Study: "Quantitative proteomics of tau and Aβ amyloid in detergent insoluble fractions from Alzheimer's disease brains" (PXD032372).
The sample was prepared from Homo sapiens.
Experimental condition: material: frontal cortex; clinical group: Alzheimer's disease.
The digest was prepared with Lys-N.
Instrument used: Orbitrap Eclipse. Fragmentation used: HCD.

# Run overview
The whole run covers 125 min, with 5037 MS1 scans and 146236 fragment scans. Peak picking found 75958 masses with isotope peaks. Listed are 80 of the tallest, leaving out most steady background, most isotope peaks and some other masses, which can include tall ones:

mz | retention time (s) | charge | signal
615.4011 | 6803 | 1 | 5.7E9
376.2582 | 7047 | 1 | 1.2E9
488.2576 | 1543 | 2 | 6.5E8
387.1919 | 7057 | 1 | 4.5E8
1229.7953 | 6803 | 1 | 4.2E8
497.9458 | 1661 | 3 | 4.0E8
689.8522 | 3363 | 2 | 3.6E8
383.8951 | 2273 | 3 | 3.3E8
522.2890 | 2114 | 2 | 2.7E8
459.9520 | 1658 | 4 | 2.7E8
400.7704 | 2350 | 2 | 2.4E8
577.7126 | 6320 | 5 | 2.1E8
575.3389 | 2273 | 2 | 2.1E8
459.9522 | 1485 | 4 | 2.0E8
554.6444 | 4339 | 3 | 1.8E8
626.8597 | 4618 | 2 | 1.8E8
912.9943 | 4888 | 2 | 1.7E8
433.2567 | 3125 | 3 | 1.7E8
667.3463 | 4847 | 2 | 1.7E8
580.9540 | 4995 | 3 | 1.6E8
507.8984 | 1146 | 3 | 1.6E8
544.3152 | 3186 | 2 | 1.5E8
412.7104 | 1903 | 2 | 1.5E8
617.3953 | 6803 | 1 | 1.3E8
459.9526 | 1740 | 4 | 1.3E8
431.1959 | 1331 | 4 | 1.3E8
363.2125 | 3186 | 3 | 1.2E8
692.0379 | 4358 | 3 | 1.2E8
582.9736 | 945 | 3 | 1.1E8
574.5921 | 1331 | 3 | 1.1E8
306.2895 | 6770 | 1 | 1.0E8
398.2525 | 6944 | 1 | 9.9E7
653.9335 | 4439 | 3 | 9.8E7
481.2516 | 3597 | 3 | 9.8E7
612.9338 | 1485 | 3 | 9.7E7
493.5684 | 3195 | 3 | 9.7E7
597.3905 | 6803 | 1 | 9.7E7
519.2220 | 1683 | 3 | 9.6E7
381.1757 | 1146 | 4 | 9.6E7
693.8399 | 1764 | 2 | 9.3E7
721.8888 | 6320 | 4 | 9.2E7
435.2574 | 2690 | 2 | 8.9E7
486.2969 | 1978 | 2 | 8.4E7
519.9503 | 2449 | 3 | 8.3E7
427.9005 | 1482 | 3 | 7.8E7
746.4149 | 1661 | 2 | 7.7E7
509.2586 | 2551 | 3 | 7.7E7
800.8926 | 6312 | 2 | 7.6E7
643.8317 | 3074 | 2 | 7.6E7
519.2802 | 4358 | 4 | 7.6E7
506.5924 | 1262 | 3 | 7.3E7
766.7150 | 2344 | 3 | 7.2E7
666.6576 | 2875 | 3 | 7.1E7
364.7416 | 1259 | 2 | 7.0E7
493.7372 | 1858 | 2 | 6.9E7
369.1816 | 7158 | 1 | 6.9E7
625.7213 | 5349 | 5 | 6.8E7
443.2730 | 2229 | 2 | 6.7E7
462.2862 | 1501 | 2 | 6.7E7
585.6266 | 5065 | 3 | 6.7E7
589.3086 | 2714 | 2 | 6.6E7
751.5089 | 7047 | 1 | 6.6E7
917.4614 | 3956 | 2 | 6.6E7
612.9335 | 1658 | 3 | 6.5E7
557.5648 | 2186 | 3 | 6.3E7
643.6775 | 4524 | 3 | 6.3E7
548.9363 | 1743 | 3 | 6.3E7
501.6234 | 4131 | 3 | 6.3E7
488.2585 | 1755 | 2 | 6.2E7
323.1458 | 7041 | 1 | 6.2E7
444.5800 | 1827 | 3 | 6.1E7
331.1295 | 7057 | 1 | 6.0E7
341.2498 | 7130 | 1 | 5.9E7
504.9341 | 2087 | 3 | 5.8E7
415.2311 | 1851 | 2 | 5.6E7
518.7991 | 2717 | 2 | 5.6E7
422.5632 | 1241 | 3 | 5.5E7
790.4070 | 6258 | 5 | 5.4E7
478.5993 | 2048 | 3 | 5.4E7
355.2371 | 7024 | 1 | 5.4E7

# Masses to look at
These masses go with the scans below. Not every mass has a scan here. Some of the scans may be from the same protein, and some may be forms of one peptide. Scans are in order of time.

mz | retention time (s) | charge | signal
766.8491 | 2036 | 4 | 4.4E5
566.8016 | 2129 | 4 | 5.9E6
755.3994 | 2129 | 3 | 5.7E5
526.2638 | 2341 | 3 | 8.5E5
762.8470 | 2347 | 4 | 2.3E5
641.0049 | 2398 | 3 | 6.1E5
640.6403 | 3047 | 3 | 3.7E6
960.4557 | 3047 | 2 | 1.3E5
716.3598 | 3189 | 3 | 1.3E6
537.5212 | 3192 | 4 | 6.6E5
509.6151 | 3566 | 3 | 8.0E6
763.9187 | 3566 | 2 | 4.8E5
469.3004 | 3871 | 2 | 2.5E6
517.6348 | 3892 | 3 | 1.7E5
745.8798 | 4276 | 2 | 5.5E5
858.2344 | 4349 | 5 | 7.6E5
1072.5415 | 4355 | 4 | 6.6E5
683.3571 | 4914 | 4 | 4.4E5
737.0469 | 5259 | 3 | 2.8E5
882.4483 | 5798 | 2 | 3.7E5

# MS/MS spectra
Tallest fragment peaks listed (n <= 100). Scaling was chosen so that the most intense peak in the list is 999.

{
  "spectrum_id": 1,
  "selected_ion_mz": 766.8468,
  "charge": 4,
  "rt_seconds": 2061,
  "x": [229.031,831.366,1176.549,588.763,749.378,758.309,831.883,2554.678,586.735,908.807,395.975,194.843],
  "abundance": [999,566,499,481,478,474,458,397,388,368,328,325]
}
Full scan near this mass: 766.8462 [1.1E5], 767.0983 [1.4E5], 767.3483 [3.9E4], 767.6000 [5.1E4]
Peak assignments:
831.366,y15^2
1176.549,y10
588.763,y10^2
749.378,y6
586.735,b9-17^2
First choice: KM(ox)EFHDQQELTPSTAEPSDQKEKESE
Match probability: 60%
Competing matches: something unlisted, probability 40%

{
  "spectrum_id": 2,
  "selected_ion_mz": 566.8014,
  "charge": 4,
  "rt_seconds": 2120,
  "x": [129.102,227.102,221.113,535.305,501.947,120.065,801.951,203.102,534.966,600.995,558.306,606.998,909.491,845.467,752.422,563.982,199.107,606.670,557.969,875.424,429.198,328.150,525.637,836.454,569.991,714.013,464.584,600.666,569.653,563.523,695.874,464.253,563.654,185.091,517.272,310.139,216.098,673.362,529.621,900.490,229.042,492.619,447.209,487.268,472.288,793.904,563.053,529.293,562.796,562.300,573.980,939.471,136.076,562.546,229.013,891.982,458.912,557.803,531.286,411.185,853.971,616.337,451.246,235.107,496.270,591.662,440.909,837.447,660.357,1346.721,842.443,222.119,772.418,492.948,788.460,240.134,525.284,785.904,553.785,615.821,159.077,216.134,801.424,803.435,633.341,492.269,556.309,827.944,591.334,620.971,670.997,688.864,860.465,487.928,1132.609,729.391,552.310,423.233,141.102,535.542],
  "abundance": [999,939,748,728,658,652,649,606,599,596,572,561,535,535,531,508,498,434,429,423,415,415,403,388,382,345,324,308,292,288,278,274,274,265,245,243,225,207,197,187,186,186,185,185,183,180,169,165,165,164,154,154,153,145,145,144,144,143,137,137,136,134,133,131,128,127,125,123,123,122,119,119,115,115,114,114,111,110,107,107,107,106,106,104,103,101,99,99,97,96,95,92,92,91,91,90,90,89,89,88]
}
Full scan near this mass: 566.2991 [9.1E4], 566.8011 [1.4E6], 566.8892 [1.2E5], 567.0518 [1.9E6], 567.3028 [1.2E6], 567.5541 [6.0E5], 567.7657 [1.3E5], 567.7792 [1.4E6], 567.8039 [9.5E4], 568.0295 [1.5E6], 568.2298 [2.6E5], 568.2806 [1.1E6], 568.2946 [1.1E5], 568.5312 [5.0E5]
Peak assignments:
221.113,y2
535.305,b15^3 iso1
501.947,b14^3
120.065,y1
801.951,b15^2
203.102,y2-18
534.966,b15^3
909.491,b17^2
845.467,b16^2
752.422,b14^2
563.982,b16^3
606.670,b17^3
429.198,y4-18
328.150,internal PET
836.454,b16-18^2
464.584,b13^3 iso1
695.874,b13^2
464.253,b13^3
310.139,internal PET-18
900.490,b17-18^2
447.209,y4
472.288,b4
562.796,parent-17^4 iso1
562.300,parent-18^4
562.546,parent-17^4
660.357,b12^2
240.134,b2-17
556.309,b10^2
552.310,b5-17
First choice: KQSKPGEDLKHAALVSQPETT
Match probability: 99%
Probably co-isolated: KDFQYVDRDGKDQGVNVRE, charge 4, m/z 567.78; its peaks: y4 517.272, y5 616.337, y6 673.362, y7 801.424

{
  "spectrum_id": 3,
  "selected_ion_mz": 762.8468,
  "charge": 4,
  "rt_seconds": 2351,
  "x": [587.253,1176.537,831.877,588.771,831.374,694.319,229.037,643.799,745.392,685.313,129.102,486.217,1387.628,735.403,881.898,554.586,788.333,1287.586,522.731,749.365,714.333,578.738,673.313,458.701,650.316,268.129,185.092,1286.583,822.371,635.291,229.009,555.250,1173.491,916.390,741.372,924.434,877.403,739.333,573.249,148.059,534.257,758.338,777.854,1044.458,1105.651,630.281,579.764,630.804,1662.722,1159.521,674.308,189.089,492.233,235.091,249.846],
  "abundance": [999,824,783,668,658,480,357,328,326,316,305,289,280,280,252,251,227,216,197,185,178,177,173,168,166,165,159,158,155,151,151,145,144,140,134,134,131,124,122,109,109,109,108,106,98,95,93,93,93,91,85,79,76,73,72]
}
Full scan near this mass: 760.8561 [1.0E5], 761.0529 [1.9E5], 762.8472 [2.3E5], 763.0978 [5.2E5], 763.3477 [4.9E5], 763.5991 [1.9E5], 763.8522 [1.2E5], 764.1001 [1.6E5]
Peak assignments:
587.253,b9^2
1176.537,y10
831.877,y15^2 iso1
588.771,y10^2
831.374,y15^2
694.319,b11^2
643.799,b10^2
685.313,b11-18^2
486.217,internal PSTAE
1387.628,b11
881.898,y16^2
554.586,y15^3
788.333,b6
1287.586,y11-18
522.731,b8^2
749.365,y6
578.738,b9-17^2
673.313,b5
458.701,b7^2
185.092,internal PS
1286.583,b10
822.371,y15-18^2
635.291,b10-17^2
1173.491,b9
916.390,b7
739.333,y13^2
148.059,y1
758.338,parent-18^4
777.854,b13-17^2
1044.458,b8
579.764,y10-18^2
1159.521,y10-17
492.233,y4
235.091,y2
First choice: KMEFHDQQELTPSTAEPSDQKEKESE
Match probability: 99%

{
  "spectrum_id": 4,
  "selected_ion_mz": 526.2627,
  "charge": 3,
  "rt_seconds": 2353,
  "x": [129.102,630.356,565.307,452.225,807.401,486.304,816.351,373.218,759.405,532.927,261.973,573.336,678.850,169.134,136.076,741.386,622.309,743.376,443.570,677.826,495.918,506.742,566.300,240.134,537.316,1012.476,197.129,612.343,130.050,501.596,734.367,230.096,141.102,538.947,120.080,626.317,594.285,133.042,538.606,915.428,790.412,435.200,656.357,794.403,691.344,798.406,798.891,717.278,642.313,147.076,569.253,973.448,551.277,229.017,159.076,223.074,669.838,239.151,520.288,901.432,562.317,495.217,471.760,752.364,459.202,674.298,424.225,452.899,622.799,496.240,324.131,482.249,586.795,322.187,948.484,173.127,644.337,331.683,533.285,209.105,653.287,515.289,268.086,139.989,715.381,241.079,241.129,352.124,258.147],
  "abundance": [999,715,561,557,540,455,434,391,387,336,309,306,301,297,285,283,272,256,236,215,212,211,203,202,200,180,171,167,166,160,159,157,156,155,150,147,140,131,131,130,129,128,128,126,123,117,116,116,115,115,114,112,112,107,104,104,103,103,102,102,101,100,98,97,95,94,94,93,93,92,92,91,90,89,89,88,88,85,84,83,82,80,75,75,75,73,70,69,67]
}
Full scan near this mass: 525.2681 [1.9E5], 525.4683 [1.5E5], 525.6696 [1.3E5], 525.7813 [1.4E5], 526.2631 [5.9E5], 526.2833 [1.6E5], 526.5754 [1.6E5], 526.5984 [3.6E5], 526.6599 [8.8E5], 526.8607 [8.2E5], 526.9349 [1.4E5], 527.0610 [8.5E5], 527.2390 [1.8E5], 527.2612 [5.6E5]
Peak assignments:
565.307,b5
452.225,b4
816.351,y7
506.742,y9^2
537.316,a5
1012.476,y9
915.428,y8
435.200,b4-17
717.278,y6
551.277,b10-17^2
159.076,y2-64
223.074,y2
459.202,y4
622.799,y11-18^2
331.683,b6^2
653.287,y6-64
First choice: KDAHIPVVEEHVM(ox)G
Match probability: 99%

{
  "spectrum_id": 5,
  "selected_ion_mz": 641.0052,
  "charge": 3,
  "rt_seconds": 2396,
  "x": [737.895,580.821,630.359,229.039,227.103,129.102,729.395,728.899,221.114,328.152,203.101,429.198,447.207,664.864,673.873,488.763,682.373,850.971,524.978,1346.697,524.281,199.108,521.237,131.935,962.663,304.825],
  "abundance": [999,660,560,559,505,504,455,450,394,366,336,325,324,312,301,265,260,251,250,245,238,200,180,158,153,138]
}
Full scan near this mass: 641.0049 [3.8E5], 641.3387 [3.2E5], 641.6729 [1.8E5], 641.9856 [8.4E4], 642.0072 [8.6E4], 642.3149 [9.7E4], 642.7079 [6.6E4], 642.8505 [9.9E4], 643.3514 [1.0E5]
Relative to scan 2, this peptide measures about 343.18 Da lighter. Recurring here: that scan's y2 and y4. Shifted by that mass, divided by the ion's charge: that scan's b12^2 to 488.763 (b9^2 here), b13^2 to 524.281 (b10^2 here), b14^2 to 580.821 (b11^2 here), b15^2 to 630.359 (b12^2 here), b16^2 to 673.873 (b13^2 here).
Peak assignments:
737.895,b14^2
580.821,b11^2
630.359,b12^2
227.103,internal PE
729.395,b14-17^2
728.899,b14-18^2
221.114,y2
203.101,y2-18
429.198,y4-18
447.207,y4
664.864,b13-18^2
673.873,b13^2
488.763,b9^2
524.281,b10^2
199.108,internal PE-28
First choice: KPGEDLKHAALVSQPETT
Match probability: 90%

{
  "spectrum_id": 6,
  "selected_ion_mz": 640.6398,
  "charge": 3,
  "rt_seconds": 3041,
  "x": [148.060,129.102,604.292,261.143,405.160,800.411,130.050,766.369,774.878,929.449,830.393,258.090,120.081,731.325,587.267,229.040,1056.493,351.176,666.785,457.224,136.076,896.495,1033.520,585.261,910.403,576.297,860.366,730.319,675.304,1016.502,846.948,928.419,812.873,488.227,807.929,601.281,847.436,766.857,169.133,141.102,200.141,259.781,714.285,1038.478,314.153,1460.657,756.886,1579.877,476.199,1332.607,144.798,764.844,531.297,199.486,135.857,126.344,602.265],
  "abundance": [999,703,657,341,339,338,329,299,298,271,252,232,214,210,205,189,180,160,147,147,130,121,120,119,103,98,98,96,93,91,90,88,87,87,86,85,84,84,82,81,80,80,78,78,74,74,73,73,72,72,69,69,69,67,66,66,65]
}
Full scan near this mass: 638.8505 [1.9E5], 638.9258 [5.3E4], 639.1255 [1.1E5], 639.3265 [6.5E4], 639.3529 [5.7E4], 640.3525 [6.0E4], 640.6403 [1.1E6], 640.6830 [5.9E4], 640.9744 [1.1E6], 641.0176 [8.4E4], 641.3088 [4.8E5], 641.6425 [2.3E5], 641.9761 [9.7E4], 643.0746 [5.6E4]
Peak assignments:
148.060,y1
604.292,b5
261.143,y2
405.160,internal PC(cam)F
800.411,b7
130.050,y1-18
766.369,b13^2
929.449,b8
830.393,b14^2
258.090,internal PC(cam)
120.081,imm F
587.267,b5-17
351.176,b6^2
457.224,b4
576.297,a5
730.319,internal PC(cam)FPVE
1016.502,b9
601.281,y10-18^2
200.141,b2
476.199,internal APC(cam)F
First choice: KAPC(cam)FPVESKEEEQIE
Match probability: 99%

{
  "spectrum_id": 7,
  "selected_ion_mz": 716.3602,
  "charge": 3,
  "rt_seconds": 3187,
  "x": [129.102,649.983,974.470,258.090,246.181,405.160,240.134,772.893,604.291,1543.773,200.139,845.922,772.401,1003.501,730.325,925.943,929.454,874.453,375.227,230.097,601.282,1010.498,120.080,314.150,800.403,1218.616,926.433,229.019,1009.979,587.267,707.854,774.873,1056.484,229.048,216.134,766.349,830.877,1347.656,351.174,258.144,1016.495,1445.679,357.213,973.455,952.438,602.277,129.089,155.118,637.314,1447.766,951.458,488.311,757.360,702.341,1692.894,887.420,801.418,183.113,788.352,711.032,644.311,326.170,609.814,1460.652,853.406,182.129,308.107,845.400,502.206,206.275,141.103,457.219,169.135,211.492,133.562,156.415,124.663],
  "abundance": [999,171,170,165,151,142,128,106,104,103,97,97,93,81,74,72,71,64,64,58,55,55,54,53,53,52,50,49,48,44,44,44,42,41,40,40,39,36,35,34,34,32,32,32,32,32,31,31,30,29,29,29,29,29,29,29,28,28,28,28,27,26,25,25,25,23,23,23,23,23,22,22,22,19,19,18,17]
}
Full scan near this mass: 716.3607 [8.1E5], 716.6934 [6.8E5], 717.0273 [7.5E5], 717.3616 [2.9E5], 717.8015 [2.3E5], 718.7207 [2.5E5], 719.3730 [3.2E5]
Against scan 6, this peptide measures about 227.16 Da heavier. Shared peaks include scan 6's b2, b4, b5, b6^2, b7, b8 and b9. Shifted by that mass: that scan's y1 to 375.227 (y3 here), y2 to 488.311 (y4 here).
Peak assignments:
649.983,y16^3
974.470,y16^2
246.181,y2
405.160,internal PC(cam)F
604.291,b5
1543.773,y13
200.139,b2
845.922,y14^2
772.401,y13^2
1003.501,y8
730.325,internal PC(cam)FPVE
925.943,y15^2
929.454,b8
874.453,y7
375.227,y3
601.282,internal PC(cam)FPV
120.080,imm F
800.403,b7
1218.616,y10
1009.979,y17^2
587.267,b5-17
766.349,b13^2
1347.656,y11
351.174,b6^2
1016.495,b9
357.213,y3-18
637.314,b11^2
951.458,b16^2
488.311,y4
757.360,b13-18^2
183.113,b2-17
326.170,internal PVE
609.814,y10^2
182.129,b2-18
457.219,b4
First choice: KAPC(cam)FPVESKEEEQIEKV
Match probability: 99%

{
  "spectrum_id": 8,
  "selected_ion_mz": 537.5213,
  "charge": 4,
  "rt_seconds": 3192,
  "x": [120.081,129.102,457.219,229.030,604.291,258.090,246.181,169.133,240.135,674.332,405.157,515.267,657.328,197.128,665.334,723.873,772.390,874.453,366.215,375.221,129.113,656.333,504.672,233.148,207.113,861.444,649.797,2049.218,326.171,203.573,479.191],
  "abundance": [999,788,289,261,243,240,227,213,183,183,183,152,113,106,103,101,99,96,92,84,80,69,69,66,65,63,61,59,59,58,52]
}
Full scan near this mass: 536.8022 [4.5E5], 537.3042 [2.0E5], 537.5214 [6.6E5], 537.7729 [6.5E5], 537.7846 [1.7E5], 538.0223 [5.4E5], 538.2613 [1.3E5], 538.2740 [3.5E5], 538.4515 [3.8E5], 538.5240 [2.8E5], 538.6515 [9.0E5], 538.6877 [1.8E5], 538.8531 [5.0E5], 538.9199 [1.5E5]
Same neutral mass as scan 7, at another charge and at about the same time. Shared peaks include that scan's b4, b5, y2, y3, y7 and y13^2.
Peak assignments:
120.081,imm F
457.219,b4
604.291,b5
258.090,internal PC(cam)
246.181,y2
169.133,internal PV-28
674.332,y11^2
405.157,internal PC(cam)F
515.267,y13^3
197.128,internal PV
665.334,y11-18^2
723.873,y12^2
772.390,y13^2
874.453,y7
375.221,y3
326.171,internal PVE
First choice: KAPC(cam)FPVESKEEEQIEKV
Match probability: 90%

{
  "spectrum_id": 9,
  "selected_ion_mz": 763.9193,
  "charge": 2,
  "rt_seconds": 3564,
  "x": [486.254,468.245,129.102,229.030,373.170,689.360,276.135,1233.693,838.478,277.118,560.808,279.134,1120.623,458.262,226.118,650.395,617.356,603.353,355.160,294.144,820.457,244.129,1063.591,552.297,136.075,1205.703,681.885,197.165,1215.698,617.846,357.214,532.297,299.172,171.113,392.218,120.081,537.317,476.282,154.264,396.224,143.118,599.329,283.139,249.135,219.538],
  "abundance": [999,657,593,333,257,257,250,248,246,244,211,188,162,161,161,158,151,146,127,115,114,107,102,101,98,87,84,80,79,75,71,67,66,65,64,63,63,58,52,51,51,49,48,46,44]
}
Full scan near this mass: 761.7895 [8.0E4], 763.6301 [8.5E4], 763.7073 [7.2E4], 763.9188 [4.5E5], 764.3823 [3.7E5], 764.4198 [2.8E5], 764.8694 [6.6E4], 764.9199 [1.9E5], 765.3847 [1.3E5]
Peak assignments:
689.360,y6
276.135,y2-18
1233.693,b12
838.478,b8
277.118,y2-17
560.808,b11^2
1120.623,b11
650.395,b6
617.356,b12^2
294.144,y2
820.457,b8-18
1063.591,b10
552.297,b11-17^2
1205.703,a12
1215.698,b12-18
532.297,b10^2
299.172,internal QGL
120.081,imm F
537.317,b5
396.224,internal PQGL
283.139,internal PQG
First choice: KVATHLSTPQGLQF
Match probability: 90%

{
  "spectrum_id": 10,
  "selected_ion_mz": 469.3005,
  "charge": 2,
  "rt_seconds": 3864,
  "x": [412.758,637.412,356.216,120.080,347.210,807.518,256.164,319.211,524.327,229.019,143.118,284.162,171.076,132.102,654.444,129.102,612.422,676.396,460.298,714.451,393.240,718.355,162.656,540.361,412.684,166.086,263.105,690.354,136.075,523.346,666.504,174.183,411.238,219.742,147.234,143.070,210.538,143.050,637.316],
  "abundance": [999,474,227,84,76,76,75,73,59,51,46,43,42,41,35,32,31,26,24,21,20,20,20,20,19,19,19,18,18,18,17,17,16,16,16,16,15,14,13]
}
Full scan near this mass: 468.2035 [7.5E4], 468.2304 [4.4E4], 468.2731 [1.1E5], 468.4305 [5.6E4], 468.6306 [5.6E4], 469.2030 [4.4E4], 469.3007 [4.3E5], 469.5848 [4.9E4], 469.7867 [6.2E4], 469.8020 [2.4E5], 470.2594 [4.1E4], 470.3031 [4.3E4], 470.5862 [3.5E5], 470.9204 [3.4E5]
Peak assignments:
637.412,y5-17
347.210,b6^2
807.518,y7-17
256.164,a3
319.211,y5-17^2
284.162,b3
171.076,b2
132.102,y1
654.444,y5
676.396,b6-17
460.298,parent-18^2
540.361,y4-17
523.346,internal LPRR
First choice: (ac)-AGLPRRII
Match probability: 80%
Competing matches: something unlisted, probability 20%

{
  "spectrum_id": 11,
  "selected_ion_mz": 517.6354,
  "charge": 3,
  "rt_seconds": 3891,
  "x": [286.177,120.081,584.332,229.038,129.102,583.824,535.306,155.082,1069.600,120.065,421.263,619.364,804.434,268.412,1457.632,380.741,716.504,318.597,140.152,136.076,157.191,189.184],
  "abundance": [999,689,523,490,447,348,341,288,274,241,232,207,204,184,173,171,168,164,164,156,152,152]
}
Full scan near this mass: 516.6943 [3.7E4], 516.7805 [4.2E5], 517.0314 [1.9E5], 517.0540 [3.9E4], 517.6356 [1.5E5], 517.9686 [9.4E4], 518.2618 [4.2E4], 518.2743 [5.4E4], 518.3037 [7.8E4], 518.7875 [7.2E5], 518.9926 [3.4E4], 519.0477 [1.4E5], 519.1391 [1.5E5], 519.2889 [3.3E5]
Peak assignments:
286.177,y3
583.824,b10^2
535.306,b9^2
1069.600,b9
First choice: KETQRLLAEPVPGI
Match probability: 60%
Competing matches: something unlisted, probability 40%

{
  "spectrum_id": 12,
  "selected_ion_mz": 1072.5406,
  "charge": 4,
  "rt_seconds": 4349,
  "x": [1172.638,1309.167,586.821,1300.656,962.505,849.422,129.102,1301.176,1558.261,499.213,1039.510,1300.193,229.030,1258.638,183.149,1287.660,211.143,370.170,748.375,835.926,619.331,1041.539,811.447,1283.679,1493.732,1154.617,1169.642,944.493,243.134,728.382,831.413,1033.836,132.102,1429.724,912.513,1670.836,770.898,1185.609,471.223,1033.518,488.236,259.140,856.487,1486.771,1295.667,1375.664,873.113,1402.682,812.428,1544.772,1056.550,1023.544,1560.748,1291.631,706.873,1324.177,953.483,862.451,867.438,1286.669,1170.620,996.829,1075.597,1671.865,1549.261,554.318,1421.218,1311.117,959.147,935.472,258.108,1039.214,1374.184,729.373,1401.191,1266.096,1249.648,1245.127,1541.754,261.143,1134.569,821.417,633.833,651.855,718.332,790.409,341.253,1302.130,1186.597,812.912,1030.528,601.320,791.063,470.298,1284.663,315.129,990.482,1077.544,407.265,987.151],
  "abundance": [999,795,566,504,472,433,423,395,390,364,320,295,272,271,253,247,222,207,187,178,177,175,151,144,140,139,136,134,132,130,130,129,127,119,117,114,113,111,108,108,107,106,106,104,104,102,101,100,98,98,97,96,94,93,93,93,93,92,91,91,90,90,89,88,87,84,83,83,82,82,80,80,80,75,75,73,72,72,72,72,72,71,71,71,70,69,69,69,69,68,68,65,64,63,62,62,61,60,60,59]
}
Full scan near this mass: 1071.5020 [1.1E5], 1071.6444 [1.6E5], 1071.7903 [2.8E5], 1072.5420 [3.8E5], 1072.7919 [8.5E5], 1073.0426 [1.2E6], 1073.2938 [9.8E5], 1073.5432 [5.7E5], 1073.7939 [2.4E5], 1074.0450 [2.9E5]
Peak assignments:
1172.638,y10
1309.167,b22^2
586.821,y10^2
1300.656,b22-17^2
962.505,y8
849.422,y7
1558.261,b27^2
499.213,internal PSGQE
1258.638,b21^2
211.143,b2-17
370.170,internal PSGQ
748.375,y6
835.926,y15^2
619.331,y5
1283.679,b11
1493.732,b26^2
1154.617,y10-18
1169.642,b10
944.493,y8-18
243.134,y2-18
728.382,b6
831.413,y7-18
132.102,y1
1429.724,y12
1670.836,y15
770.898,b13^2
488.236,internal TEKE
856.487,b7
1486.771,y13
873.113,b22^3
812.428,b14-18^2
1056.550,b9
706.873,y12-17^2
953.483,b25^3
862.451,b15-17^2
1075.597,y9
1549.261,b27-18^2
554.318,internal PILTE
1421.218,b25-17^2
258.108,internal QE
1374.184,y24^2
1401.191,b24^2
1249.648,b21-18^2
261.143,y2
1134.569,b19^2
821.417,b14^2
633.833,b11-17^2
790.409,b20^3
341.253,b3
812.912,b14-17^2
601.320,y5-18
470.298,b4
1284.663,y11-17
315.129,internal GQE
990.482,b17-17^2
First choice: KVLEEEKEAINQETVQQRDTFTPSGQEPILTEKETEL
Match probability: 99%

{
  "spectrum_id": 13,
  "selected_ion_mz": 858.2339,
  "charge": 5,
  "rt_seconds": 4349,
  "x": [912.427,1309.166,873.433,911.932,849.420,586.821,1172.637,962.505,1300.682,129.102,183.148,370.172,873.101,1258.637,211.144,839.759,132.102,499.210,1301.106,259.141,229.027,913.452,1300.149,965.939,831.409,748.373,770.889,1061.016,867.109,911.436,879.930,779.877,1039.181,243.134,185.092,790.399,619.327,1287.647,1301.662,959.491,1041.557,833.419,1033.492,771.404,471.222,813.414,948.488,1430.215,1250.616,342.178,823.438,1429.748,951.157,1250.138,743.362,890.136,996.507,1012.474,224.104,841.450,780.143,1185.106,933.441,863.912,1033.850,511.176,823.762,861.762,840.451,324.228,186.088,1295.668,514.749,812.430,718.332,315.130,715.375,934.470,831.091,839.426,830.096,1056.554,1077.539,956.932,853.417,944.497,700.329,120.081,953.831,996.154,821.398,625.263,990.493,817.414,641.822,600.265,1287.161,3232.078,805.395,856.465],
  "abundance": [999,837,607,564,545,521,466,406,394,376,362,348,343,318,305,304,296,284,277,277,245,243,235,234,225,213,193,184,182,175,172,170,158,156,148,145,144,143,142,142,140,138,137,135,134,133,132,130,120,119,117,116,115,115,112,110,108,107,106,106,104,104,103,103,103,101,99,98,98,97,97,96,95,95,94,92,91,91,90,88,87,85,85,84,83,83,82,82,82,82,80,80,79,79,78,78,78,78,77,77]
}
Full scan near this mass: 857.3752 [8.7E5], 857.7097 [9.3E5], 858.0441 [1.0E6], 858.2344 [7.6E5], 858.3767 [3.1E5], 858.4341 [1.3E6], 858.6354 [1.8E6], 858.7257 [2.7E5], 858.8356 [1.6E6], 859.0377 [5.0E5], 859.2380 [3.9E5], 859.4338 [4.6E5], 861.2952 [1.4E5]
The same neutral mass as scan 12, at another charge and at about the same time. Shared peaks include scan 12's y1, y5, y6, y7, y8, y10, y10^2 and y12.
Peak assignments:
1309.166,b22^2
873.433,b22^3 iso1
849.420,y7
586.821,y10^2
1172.637,y10
962.505,y8
370.172,internal PSGQ
873.101,b22^3
1258.637,b21^2
211.144,b2-17
132.102,y1
1300.149,b22-18^2
831.409,y7-18
748.373,y6
770.889,b13^2
1039.181,b27^3
243.134,y2-18
790.399,b20^3
619.327,y5
1301.662,y11
959.491,y25^3
1430.215,y25-17^2
1429.748,y12
1250.138,b21-17^2
1185.106,b20^2
324.228,b3-17
812.430,b14-18^2
315.130,internal GQE
715.375,y12^2
934.470,b24^3
839.426,b21^3
1056.554,b9
944.497,y8-18
120.081,imm F
996.154,b26^3
990.493,b17-17^2
856.465,b7
First choice: KVLEEEKEAINQETVQQRDTFTPSGQEPILTEKETEL
Match probability: 90%

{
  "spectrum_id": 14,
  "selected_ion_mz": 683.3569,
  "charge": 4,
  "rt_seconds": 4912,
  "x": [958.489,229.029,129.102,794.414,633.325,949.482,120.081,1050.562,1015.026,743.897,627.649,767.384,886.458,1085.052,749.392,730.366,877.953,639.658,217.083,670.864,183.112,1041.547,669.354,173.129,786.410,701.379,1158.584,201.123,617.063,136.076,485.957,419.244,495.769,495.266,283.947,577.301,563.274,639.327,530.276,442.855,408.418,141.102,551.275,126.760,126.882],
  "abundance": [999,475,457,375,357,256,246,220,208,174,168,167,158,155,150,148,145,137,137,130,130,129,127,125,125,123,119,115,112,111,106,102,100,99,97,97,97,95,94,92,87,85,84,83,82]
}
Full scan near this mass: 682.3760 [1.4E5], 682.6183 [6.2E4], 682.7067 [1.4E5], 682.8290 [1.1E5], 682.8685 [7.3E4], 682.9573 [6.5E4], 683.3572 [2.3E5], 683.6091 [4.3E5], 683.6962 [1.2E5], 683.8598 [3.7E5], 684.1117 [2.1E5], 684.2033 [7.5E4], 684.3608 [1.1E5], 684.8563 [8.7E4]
Peak assignments:
958.489,b18^2
794.414,b14^2
949.482,b18-18^2
120.081,imm F
1050.562,b20^2
1015.026,b19^2
743.897,b13^2
886.458,b16^2
1085.052,b21-18^2
877.953,b16-17^2
639.658,b18^3 iso1
217.083,internal SE
183.112,b2-17
1041.547,b20-18^2
669.354,b7
173.129,internal VT-28
1158.584,b22^2
201.123,internal VT
136.076,imm Y
639.327,b18^3
First choice: KASGPIDHYRITFTPSSGIASEVTVP
Match probability: 90%

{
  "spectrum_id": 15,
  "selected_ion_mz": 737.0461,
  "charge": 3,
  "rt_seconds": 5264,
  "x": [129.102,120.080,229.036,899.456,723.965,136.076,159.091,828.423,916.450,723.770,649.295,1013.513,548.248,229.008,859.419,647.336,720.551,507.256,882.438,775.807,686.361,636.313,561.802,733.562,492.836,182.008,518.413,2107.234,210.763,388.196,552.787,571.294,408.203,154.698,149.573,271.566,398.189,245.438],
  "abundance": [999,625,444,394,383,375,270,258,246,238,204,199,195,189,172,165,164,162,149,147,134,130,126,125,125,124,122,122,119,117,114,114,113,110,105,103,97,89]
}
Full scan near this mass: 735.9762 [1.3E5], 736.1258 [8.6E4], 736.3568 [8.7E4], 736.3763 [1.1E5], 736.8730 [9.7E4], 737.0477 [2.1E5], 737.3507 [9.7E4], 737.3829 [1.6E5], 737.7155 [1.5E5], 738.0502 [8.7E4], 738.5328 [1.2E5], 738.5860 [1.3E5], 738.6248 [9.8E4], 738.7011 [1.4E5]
Peak assignments:
899.456,b8
159.091,imm W
828.423,b7
916.450,y8
649.295,y5
1013.513,y9
548.248,y4
859.419,y7
647.336,b12^2
507.256,y9^2
882.438,b8-17
First choice: KDEWGLVAPISPGPLTPM(ox)RE
Match probability: 90%

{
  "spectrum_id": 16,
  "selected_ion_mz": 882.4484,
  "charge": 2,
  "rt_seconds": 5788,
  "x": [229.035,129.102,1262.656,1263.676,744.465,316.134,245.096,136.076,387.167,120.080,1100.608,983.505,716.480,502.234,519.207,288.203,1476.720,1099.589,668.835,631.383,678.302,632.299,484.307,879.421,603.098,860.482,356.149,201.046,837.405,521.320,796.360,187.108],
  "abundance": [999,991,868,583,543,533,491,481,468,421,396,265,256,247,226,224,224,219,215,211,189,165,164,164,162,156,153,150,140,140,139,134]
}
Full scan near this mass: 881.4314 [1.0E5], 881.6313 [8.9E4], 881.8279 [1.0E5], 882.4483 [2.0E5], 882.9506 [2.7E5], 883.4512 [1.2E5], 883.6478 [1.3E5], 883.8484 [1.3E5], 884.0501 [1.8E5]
Peak assignments:
1262.656,b10
744.465,b6
316.134,internal PM(ox)A
136.076,imm Y
387.167,y4-18
120.080,imm F
502.234,y5
519.207,internal PEEY
1099.589,b9
631.383,b5
484.307,b4
187.108,y2
First choice: KLELFLPEEYPM(ox)AAP
Match probability: 90%

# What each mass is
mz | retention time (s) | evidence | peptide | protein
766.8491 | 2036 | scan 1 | KM(ox)EFHDQQELTPSTAEPSDQKEKESE (uncertain) | MAP2, if the peptide is right
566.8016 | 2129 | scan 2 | KQSKPGEDLKHAALVSQPETT | MAP2
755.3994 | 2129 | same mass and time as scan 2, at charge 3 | KQSKPGEDLKHAALVSQPETT | MAP2
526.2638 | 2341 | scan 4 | KDAHIPVVEEHVM(ox)G | MAP2
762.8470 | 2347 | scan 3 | KMEFHDQQELTPSTAEPSDQKEKESE | MAP2
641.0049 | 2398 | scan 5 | KPGEDLKHAALVSQPETT | MAP2
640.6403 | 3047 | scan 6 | KAPC(cam)FPVESKEEEQIE | MAP2
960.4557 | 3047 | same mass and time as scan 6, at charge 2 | KAPC(cam)FPVESKEEEQIE | MAP2
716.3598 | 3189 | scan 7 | KAPC(cam)FPVESKEEEQIEKV | MAP2
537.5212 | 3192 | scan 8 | KAPC(cam)FPVESKEEEQIEKV | MAP2
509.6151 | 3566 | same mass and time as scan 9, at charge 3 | KVATHLSTPQGLQF | TNR
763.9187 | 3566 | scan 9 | KVATHLSTPQGLQF | TNR
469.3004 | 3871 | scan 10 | (ac)-AGLPRRII (uncertain) | UBE2N, if the peptide is right
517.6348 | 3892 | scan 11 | KETQRLLAEPVPGI (uncertain) | UBE2N (or a close relative), if the peptide is right
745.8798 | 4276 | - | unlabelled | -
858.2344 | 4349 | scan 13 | KVLEEEKEAINQETVQQRDTFTPSGQEPILTEKETEL | MAP2
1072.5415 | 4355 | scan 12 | KVLEEEKEAINQETVQQRDTFTPSGQEPILTEKETEL | MAP2
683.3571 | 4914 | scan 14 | KASGPIDHYRITFTPSSGIASEVTVP | TNR
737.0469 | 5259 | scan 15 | KDEWGLVAPISPGPLTPM(ox)RE | MAP2
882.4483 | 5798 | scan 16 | KLELFLPEEYPM(ox)AAP | UBE2N

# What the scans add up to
- Scans 2, 3, 4, 5, 6, 7, 8, 12, 13 and 15: 8 peptides of Microtubule-associated protein 2 (MAP2, P11137). These scans cover residues 158-204, 275-294, 392-442 and 755-772 of its 1827 residues. Scan 1 may belong here too.
- Scans 9 and 14: 2 peptides of Tenascin-R (TNR, Q92752). These scans cover residues 410-423 and 708-733 of its 1358 residues.